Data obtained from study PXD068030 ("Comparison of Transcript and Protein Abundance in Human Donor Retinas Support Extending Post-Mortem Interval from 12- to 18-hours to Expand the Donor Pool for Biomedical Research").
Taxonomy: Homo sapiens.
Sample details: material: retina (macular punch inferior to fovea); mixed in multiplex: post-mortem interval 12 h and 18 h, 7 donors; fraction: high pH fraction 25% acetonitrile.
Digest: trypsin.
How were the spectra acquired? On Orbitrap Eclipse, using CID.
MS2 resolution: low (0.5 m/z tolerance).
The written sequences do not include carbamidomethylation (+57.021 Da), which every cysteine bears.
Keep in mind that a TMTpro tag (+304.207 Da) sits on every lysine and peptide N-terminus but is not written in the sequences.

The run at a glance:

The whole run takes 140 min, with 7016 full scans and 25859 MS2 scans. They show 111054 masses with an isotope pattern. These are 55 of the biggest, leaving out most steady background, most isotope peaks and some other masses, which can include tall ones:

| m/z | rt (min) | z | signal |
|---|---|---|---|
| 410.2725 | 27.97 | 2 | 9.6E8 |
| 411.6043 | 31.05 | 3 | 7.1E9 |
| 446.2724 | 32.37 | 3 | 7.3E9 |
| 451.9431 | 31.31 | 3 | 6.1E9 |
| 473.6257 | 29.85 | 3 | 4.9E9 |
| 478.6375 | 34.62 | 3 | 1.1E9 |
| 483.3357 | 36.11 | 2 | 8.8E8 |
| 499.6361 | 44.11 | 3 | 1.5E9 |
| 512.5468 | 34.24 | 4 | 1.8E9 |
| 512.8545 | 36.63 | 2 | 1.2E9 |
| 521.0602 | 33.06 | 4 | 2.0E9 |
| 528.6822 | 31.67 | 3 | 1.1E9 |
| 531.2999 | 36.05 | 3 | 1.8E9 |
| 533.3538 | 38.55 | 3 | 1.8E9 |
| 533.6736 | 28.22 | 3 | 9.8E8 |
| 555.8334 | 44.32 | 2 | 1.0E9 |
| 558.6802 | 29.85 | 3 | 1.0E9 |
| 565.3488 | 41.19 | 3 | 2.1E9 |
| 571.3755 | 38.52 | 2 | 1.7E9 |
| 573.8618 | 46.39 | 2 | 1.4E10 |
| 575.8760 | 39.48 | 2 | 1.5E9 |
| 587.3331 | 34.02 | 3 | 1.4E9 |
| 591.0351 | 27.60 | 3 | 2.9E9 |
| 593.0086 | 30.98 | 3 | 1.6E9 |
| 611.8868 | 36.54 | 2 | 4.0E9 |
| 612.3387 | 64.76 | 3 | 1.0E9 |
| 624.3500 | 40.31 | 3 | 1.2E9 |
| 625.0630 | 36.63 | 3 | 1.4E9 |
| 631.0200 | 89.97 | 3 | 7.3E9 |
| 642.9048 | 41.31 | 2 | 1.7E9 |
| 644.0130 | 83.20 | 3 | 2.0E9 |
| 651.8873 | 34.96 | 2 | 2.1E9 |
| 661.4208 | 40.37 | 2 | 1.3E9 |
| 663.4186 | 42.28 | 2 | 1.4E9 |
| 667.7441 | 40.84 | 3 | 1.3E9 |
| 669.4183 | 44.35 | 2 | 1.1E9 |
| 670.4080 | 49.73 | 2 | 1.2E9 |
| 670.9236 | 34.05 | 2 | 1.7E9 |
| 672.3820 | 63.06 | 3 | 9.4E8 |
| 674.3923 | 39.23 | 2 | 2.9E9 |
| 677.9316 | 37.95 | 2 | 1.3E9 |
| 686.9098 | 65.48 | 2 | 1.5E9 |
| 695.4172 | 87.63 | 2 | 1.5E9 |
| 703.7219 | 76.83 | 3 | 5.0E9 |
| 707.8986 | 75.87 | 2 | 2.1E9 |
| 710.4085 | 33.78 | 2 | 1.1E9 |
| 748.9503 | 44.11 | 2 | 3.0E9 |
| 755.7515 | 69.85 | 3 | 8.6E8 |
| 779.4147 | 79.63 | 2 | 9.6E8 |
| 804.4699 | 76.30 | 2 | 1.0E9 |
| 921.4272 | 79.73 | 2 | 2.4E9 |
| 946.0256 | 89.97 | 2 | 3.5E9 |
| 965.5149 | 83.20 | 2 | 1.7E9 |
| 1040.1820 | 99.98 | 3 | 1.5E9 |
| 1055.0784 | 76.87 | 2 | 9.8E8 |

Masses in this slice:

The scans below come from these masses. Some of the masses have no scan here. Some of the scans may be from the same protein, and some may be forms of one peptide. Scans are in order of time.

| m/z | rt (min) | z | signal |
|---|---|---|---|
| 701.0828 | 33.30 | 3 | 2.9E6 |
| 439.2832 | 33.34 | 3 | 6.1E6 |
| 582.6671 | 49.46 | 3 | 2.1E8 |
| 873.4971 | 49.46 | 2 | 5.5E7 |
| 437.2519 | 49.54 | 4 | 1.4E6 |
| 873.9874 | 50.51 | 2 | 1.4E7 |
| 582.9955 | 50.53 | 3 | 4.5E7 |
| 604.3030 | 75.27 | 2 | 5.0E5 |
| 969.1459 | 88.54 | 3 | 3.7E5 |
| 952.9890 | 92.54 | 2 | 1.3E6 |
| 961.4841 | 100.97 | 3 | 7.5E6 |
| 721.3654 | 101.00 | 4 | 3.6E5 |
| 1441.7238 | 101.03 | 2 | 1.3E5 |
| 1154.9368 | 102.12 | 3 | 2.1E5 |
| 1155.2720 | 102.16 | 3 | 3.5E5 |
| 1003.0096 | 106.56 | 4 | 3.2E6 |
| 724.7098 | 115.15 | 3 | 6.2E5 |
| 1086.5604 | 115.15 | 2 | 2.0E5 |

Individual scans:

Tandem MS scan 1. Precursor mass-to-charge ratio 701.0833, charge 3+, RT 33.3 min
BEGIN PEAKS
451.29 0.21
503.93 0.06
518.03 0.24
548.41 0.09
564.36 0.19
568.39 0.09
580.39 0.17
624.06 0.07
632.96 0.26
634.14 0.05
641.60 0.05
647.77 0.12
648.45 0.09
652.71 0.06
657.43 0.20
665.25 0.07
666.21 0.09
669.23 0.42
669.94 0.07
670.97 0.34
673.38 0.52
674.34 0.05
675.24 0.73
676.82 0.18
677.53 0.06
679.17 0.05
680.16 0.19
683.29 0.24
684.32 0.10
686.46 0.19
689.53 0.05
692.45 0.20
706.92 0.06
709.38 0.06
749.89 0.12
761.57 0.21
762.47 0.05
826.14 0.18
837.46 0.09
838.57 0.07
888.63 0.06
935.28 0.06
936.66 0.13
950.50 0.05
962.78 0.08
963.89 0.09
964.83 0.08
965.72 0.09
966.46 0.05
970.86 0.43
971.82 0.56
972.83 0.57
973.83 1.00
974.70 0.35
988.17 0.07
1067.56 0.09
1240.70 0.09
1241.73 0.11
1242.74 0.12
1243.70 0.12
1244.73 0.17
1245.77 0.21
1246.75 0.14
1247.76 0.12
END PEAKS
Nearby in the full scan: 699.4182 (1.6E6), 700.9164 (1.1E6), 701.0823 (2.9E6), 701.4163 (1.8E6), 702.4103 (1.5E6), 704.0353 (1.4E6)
Top candidate: KTPVTEQEEK
Assignment confidence: 99%
Source protein: Sister chromatid cohesion protein PDS5 homolog B (PDS5B, Q9NTI5)
Peak identities: {"y1+": 451.29, "y2+": 580.39, "y3+": 709.38, "y4+": 837.46, "y5+": 966.46, "y6+": 1067.56, "y9++": 683.29, "b4++": 518.03, "b5++": 568.39, "b8++": 761.57, "b9++": 826.14, "y3-NH3+": 692.45}

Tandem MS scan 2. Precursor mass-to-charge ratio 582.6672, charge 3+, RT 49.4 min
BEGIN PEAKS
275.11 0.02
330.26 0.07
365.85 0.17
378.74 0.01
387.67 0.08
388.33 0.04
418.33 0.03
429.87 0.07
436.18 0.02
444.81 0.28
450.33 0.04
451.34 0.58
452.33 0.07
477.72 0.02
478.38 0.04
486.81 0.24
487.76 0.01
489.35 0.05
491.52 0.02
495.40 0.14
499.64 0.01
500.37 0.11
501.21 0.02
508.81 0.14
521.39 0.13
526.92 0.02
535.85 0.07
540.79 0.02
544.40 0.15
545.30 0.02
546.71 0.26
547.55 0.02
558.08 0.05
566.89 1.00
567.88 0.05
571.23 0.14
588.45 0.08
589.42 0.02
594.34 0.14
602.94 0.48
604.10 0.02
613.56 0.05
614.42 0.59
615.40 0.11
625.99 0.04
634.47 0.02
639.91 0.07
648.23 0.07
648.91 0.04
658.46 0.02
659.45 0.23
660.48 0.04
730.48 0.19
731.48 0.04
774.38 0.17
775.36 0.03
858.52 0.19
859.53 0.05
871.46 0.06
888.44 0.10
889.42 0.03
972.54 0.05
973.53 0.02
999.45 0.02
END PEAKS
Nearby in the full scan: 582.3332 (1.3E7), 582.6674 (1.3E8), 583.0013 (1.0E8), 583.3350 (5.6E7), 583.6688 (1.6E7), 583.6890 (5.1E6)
Top candidate: IAVAAQNCYK
Assignment confidence: 99%
Source protein: Triosephosphate isomerase (TPI1, P60174)
Peak identities: {"y1+": 451.34, "y2+": 614.42, "y3+": 774.38, "y3++": 387.67, "y4+": 888.44, "y4++": 444.81, "y5++": 508.81, "y6++": 544.40, "b1+": 418.33, "b2+": 489.35, "b3+": 588.45, "b4+": 659.45, "b5+": 730.48, "b5++": 365.85, "b6+": 858.52, "b6++": 429.87, "b7+": 972.54, "b7++": 486.81, "b8++": 566.89, "y4-NH3+": 871.46, "y1+ 13C": 452.33, "b3+ 13C": 589.42, "y2+ 13C": 615.40, "b4+ 13C": 660.48, "b5+ 13C": 731.48, "y3+ 13C": 775.36, "b6+ 13C": 859.53, "y4+ 13C": 889.42, "b7+ 13C": 973.53}

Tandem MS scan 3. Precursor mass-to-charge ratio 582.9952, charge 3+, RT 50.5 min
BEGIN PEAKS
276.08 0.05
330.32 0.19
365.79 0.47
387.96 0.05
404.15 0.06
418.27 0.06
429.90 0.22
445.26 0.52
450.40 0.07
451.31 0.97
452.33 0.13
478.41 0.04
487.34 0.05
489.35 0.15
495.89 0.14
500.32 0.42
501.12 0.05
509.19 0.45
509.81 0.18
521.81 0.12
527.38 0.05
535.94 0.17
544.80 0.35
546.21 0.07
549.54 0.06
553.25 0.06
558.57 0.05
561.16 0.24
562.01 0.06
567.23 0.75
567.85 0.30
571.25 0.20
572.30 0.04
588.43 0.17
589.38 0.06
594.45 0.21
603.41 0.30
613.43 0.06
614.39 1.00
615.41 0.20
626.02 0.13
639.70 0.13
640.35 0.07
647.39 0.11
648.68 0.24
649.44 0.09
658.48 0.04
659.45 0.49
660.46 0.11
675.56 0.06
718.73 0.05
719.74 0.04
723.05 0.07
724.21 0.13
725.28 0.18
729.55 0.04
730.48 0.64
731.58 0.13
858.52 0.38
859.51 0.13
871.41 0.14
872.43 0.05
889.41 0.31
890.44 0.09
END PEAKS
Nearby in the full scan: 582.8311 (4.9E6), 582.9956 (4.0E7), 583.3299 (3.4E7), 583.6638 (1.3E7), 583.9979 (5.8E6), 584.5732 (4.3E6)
Against scan 2, the neutral mass is about 0.98 Da heavier. Shared peaks include that scan's b6+, b6++, b8++, y1+, y2+, y4++, y5++ and y6++.
Top candidate: IAVAAQN(+0.98)CYK
Assignment confidence: 98%
Source protein: Triosephosphate isomerase (TPI1, P60174)
Peak identities: {"y1+": 451.31, "y2+": 614.39, "y4+": 889.41, "y4++": 445.26, "y5++": 509.19, "y6++": 544.80, "b1+": 418.27, "b2+": 489.35, "b3+": 588.43, "b4+": 659.45, "b5+": 730.48, "b5++": 365.79, "b6+": 858.52, "b6++": 429.90, "b7++": 487.34, "b8++": 567.23, "y4-H2O+": 871.41, "b7-H2O++": 478.41, "y1+ 13C": 452.33, "b3+ 13C": 589.38, "y2+ 13C": 615.41, "b4+ 13C": 660.46, "b5+ 13C": 731.58, "b6+ 13C": 859.51, "y4+ 13C": 890.44}

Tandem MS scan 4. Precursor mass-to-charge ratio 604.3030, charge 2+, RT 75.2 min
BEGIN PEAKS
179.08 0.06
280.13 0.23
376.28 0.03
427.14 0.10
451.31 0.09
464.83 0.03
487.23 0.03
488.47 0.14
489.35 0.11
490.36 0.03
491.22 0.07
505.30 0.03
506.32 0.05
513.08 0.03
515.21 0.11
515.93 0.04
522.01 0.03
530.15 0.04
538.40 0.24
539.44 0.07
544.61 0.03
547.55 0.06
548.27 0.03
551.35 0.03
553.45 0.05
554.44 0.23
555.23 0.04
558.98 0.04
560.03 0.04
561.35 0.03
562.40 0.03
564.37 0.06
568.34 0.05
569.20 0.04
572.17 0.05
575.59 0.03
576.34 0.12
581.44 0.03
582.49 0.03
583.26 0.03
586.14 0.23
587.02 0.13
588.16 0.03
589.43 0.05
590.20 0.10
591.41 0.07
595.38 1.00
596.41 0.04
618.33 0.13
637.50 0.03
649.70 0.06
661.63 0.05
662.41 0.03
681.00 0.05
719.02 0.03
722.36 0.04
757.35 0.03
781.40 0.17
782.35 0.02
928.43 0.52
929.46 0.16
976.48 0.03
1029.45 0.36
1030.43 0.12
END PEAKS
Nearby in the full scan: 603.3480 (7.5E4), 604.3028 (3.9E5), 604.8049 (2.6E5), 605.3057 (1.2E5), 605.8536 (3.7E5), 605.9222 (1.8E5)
Top candidate: ALEYFTC
Assignment confidence: 99%
Source protein: Superkiller complex protein 3 (SKIC3, Q6PGP7)
Peak identities: {"y1+": 179.08, "y2+": 280.13, "y3+": 427.14, "y4+": 590.20, "b1+": 376.28, "b2+": 489.35, "b3+": 618.33, "b4+": 781.40, "b5+": 928.43, "b6+": 1029.45, "y4-H2O+": 572.17, "prec-H2O++": 595.38, "b2+ 13C": 490.36, "b4+ 13C": 782.35, "b5+ 13C": 929.46, "b6+ 13C": 1030.43}

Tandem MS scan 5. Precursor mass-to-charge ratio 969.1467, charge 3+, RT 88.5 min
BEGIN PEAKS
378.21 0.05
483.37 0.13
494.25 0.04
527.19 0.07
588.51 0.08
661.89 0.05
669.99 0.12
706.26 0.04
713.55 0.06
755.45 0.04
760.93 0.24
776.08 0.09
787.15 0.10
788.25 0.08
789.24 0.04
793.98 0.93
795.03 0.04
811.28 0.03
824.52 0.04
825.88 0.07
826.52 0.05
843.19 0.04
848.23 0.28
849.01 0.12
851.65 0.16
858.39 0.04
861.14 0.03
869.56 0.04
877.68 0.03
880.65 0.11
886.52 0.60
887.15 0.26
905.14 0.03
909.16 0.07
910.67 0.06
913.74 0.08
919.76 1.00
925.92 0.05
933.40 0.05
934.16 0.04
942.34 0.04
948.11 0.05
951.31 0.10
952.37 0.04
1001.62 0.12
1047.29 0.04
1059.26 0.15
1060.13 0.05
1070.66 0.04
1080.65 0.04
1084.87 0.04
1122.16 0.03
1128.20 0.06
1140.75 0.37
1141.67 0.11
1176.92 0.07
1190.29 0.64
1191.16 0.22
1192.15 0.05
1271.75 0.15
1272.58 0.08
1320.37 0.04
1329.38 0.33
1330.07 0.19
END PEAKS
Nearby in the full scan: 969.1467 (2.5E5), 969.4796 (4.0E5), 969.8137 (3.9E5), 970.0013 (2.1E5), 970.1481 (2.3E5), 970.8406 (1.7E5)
Top candidate: NNKPLYSFEDNADYVYDVM
Assignment confidence: 99%
Source protein: Cytoplasmic dynein 1 intermediate chain 2 (DYNC1I2, Q13409)
Peak identities: {"y4+": 527.19, "b3++": 483.37, "b5++": 588.51, "b6++": 669.99, "b7++": 713.55, "b8++": 787.15, "b9++": 851.65, "b10++": 909.16, "b12++": 1001.62, "b13++": 1059.26, "b14++": 1140.75, "b15++": 1190.29, "b16++": 1271.75, "b17++": 1329.38}

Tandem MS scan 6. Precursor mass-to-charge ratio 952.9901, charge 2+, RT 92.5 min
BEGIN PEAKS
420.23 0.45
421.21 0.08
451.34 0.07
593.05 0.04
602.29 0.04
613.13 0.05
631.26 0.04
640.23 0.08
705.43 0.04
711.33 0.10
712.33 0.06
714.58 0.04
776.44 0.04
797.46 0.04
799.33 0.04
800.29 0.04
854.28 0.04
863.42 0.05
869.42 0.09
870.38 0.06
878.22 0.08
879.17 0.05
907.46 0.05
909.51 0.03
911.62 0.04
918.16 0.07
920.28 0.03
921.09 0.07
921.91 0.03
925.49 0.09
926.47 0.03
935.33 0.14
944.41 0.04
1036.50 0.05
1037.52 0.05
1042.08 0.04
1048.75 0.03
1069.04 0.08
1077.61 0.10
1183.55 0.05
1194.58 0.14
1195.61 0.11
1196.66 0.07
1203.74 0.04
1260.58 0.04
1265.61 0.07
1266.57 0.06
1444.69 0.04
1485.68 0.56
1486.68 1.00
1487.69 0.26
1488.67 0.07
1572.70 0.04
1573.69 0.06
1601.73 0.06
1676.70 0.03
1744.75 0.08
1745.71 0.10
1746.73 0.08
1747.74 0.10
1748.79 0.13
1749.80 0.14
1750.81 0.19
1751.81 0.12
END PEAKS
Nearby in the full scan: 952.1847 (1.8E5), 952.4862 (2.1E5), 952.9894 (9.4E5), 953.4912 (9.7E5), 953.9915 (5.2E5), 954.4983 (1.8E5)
Top candidate: unidentified

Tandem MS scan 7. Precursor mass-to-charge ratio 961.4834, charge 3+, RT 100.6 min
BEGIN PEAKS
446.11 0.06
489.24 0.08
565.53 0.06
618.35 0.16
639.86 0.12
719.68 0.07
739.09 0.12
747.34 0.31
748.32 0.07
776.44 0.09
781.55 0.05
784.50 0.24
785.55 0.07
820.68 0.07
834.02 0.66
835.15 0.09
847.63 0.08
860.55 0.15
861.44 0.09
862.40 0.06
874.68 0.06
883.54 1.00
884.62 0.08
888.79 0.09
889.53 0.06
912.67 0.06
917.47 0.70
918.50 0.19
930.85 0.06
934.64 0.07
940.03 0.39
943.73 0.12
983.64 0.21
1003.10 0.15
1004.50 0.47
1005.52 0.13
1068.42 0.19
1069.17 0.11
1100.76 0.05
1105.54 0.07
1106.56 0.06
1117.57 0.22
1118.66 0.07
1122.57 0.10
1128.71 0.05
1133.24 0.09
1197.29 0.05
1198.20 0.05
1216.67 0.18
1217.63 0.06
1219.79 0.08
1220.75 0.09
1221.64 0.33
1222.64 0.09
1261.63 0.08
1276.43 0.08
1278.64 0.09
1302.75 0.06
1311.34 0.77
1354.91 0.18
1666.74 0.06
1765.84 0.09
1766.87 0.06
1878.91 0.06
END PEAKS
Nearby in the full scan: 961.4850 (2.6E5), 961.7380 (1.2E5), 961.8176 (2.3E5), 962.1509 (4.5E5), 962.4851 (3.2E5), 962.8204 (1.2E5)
Top candidate: TLQEWCVGCEVVLSGIEEQVSR
Assignment confidence: 99%
Source protein: COP9 signalosome complex subunit 7a (COPS7A, Q9UBW8)
Peak identities: {"y4+": 489.24, "y5+": 618.35, "y6+": 747.34, "y7+": 860.55, "y8+": 917.47, "y9+": 1004.50, "y10+": 1117.57, "y11+": 1216.67, "b4+": 776.44, "b6+": 1122.57, "b7+": 1221.64, "b8+": 1278.64, "b8++": 639.86, "b10++": 784.50, "b11+": 1666.74, "b11++": 834.02, "b12+": 1765.84, "b12++": 883.54, "b13+": 1878.91, "b13++": 940.03, "b14++": 983.64, "b16++": 1068.42, "b17++": 1133.24, "b20++": 1311.34, "b21++": 1354.91, "b6-NH3+": 1105.54, "b12-H2O++": 874.68, "b15-H2O++": 1003.10, "a5+": 934.64, "y6+ 13C": 748.32, "y7+ 13C": 861.44, "y8+ 13C": 918.50, "y9+ 13C": 1005.52, "b6-NH3+ 13C": 1106.56, "y11+ 13C": 1217.63, "b7+ 13C": 1222.64, "b12+ 13C": 1766.87}

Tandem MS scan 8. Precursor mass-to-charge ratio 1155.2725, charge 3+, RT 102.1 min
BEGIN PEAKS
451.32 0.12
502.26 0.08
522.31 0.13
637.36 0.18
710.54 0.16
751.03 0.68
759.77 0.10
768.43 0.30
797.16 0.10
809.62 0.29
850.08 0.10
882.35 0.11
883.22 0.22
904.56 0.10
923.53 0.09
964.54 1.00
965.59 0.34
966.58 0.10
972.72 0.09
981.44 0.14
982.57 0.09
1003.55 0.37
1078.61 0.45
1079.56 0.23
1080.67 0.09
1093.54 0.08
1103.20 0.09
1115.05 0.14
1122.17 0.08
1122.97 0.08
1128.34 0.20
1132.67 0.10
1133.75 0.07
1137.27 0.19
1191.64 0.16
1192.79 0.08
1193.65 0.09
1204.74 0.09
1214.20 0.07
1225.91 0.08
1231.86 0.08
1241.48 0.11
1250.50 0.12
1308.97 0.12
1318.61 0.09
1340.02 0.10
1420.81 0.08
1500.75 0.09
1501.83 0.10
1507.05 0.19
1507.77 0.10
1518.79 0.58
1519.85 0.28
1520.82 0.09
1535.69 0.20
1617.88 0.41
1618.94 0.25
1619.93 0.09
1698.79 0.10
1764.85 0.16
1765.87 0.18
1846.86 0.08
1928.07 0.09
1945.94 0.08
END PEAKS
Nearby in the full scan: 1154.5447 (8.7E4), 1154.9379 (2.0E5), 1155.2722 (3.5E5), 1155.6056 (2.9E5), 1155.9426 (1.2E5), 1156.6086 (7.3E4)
Top candidate: TTGINLVEADTVVFYDNDLNPVMDAK selected as M+1
Assignment confidence: 95%
Source protein: E1A-binding protein p400 (EP400, Q96L91)
Peak identities: {"y1+": 451.32, "y2+": 522.31, "y3+": 637.36, "y4+": 768.43, "y6+": 964.54, "y7+": 1078.61, "y8+": 1191.64, "y10+": 1420.81, "y11+": 1535.69, "y12+": 1698.79, "y12++": 850.08, "y13++": 923.53, "b6+": 904.56, "b7+": 1003.55, "b7++": 502.26, "b8+": 1132.67, "b10+": 1318.61, "b12+": 1518.79, "b13+": 1617.88, "b13++": 809.62, "b14+": 1764.85, "b14++": 883.22, "b15+": 1928.07, "b20++": 1250.50, "b25++": 1507.05, "b12-H2O+": 1500.75, "b12-NH3+": 1501.83, "y6+ 13C": 965.59, "y7+ 13C": 1079.56, "b8+ 13C": 1133.75, "y8+ 13C": 1192.79, "b12+ 13C": 1519.85, "b13+ 13C": 1618.94, "b14+ 13C": 1765.87}

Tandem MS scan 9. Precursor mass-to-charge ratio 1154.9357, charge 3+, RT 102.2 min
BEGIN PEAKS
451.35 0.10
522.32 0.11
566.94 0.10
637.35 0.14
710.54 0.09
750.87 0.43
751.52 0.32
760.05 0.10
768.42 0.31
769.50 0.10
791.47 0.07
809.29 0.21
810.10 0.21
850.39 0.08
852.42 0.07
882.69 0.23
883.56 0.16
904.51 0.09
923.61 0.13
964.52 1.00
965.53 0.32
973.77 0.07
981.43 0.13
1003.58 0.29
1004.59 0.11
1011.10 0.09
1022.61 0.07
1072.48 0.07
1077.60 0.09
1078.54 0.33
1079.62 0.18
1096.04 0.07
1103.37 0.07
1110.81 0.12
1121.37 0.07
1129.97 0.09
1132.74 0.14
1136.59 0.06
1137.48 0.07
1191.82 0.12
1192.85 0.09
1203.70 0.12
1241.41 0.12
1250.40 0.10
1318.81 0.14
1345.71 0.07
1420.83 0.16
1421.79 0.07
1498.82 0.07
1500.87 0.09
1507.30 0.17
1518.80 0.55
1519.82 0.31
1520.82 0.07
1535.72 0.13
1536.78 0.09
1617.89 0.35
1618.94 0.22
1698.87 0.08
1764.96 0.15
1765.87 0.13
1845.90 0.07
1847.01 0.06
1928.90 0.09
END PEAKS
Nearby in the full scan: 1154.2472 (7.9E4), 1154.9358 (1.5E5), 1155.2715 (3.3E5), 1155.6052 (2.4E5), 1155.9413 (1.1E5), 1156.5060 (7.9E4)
Top candidate: TTGINLVEADTVVFYDNDLNPVMDAK
Assignment confidence: 99%
Source protein: E1A-binding protein p400 (EP400, Q96L91)
Peak identities: {"y1+": 451.35, "y2+": 522.32, "y3+": 637.35, "y4+": 768.42, "y6+": 964.52, "y7+": 1078.54, "y8+": 1191.82, "y10+": 1420.83, "y11+": 1535.72, "y12+": 1698.87, "y13+": 1845.90, "y13++": 923.61, "y15++": 1022.61, "b5+": 791.47, "b6+": 904.51, "b7+": 1003.58, "b8+": 1132.74, "b8++": 566.94, "b9+": 1203.70, "b10+": 1318.81, "b11++": 710.54, "b12+": 1518.80, "b12++": 760.05, "b13+": 1617.89, "b13++": 809.29, "b14+": 1764.96, "b18++": 1136.59, "b20++": 1250.40, "b12-H2O+": 1500.87, "b20-H2O++": 1241.41, "y4+ 13C": 769.50, "y6+ 13C": 965.53, "b7+ 13C": 1004.59, "y7+ 13C": 1079.62, "y8+ 13C": 1192.85, "y10+ 13C": 1421.79, "b12+ 13C": 1519.82, "y11+ 13C": 1536.78, "b13+ 13C": 1618.94, "b14+ 13C": 1765.87, "y13+ 13C": 1847.01}

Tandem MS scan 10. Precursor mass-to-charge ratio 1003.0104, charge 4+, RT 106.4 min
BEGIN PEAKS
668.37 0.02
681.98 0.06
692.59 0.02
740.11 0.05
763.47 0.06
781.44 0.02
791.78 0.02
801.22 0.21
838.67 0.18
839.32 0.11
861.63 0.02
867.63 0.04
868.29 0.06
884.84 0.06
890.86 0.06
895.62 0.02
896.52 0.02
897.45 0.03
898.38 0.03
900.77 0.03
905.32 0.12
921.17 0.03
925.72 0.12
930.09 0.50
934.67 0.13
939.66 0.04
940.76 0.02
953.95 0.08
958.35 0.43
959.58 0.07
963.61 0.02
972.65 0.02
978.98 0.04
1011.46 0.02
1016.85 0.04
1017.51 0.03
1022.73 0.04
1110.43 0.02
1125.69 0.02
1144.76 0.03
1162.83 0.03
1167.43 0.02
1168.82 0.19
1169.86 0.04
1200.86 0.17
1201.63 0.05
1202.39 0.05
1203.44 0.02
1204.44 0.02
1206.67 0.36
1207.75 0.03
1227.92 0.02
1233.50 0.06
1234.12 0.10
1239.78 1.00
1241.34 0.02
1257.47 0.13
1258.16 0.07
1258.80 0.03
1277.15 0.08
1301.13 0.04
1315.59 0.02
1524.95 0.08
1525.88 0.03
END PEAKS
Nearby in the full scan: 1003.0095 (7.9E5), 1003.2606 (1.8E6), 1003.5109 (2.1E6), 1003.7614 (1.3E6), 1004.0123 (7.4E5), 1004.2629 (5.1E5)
Top candidate: SLAEEYGLDTINKDEIISSMDNPDNEIVLY
Assignment confidence: 30%
Source protein: NEDD8-activating enzyme E1 regulatory subunit (NAE1, Q13564), if the peptide is right
Peak identities: {"b16++": 1200.86, "b17++ or y19++": 1257.47}

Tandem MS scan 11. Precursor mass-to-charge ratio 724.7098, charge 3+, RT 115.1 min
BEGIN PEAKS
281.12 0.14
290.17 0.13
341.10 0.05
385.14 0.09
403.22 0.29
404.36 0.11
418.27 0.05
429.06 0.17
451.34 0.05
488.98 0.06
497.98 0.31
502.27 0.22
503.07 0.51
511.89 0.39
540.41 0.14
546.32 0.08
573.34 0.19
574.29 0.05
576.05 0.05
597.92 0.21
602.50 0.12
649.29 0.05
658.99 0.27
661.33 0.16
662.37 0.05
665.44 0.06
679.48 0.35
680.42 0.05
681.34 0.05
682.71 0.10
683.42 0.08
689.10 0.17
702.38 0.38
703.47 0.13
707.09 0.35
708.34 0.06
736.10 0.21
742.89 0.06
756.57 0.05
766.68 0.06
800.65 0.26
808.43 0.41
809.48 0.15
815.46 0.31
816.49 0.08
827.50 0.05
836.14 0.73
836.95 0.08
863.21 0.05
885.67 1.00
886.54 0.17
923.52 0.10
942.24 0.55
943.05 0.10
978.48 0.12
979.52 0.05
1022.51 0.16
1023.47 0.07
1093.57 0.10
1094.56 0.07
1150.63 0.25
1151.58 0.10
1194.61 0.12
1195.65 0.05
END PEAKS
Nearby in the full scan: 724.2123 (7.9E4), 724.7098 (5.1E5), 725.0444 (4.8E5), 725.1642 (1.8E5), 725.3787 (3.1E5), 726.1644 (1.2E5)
Top candidate: LQDFNVGDYIEAVLDR selected as M+1
Assignment confidence: 90%
Peak identities: {"y2+": 290.17, "y3+": 403.22, "y4+": 502.27, "y5+": 573.34, "y6+": 702.38, "y7+": 815.46, "y8+": 978.48, "y9+": 1093.57, "y10+": 1150.63, "y10++": 576.05, "y12++": 682.71, "b1+": 418.27, "b2+": 546.32, "b3+": 661.33, "b4+": 808.43, "y3-H2O+": 385.14, "y3+ 13C": 404.36, "y5+ 13C": 574.29, "b3+ 13C": 662.37, "y6+ 13C": 703.47, "b4+ 13C": 809.48, "y7+ 13C": 816.49, "y8+ 13C": 979.52, "y9+ 13C": 1094.56, "y10+ 13C": 1151.58}

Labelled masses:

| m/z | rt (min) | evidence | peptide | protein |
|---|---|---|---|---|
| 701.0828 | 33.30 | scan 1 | KTPVTEQEEK | PDS5B |
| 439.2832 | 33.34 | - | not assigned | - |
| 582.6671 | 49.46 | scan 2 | IAVAAQNCYK | TPI1 |
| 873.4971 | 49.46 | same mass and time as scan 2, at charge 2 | IAVAAQNCYK | TPI1 |
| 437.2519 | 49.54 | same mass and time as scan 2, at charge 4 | IAVAAQNCYK | TPI1 |
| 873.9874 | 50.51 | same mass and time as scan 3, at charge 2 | IAVAAQN(+0.98)CYK | TPI1 |
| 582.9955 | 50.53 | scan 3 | IAVAAQN(+0.98)CYK | TPI1 |
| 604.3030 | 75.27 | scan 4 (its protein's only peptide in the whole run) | ALEYFTC | SKIC3 (rests on one peptide) |
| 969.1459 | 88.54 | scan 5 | NNKPLYSFEDNADYVYDVM | DYNC1I2 |
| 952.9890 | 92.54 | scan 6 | not assigned | - |
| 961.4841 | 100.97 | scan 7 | TLQEWCVGCEVVLSGIEEQVSR | COPS7A |
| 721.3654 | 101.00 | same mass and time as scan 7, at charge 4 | TLQEWCVGCEVVLSGIEEQVSR | COPS7A |
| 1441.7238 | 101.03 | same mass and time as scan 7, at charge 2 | TLQEWCVGCEVVLSGIEEQVSR | COPS7A |
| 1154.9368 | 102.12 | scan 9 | TTGINLVEADTVVFYDNDLNPVMDAK | EP400 |
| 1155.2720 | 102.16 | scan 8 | TTGINLVEADTVVFYDNDLNPVMDAK selected as M+1 | EP400 |
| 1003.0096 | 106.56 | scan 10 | SLAEEYGLDTINKDEIISSMDNPDNEIVLY (only a guess) | NAE1, if the peptide is right |
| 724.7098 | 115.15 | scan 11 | LQDFNVGDYIEAVLDR selected as M+1 | - |
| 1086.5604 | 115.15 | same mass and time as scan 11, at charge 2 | LQDFNVGDYIEAVLDR selected as M+1 | - |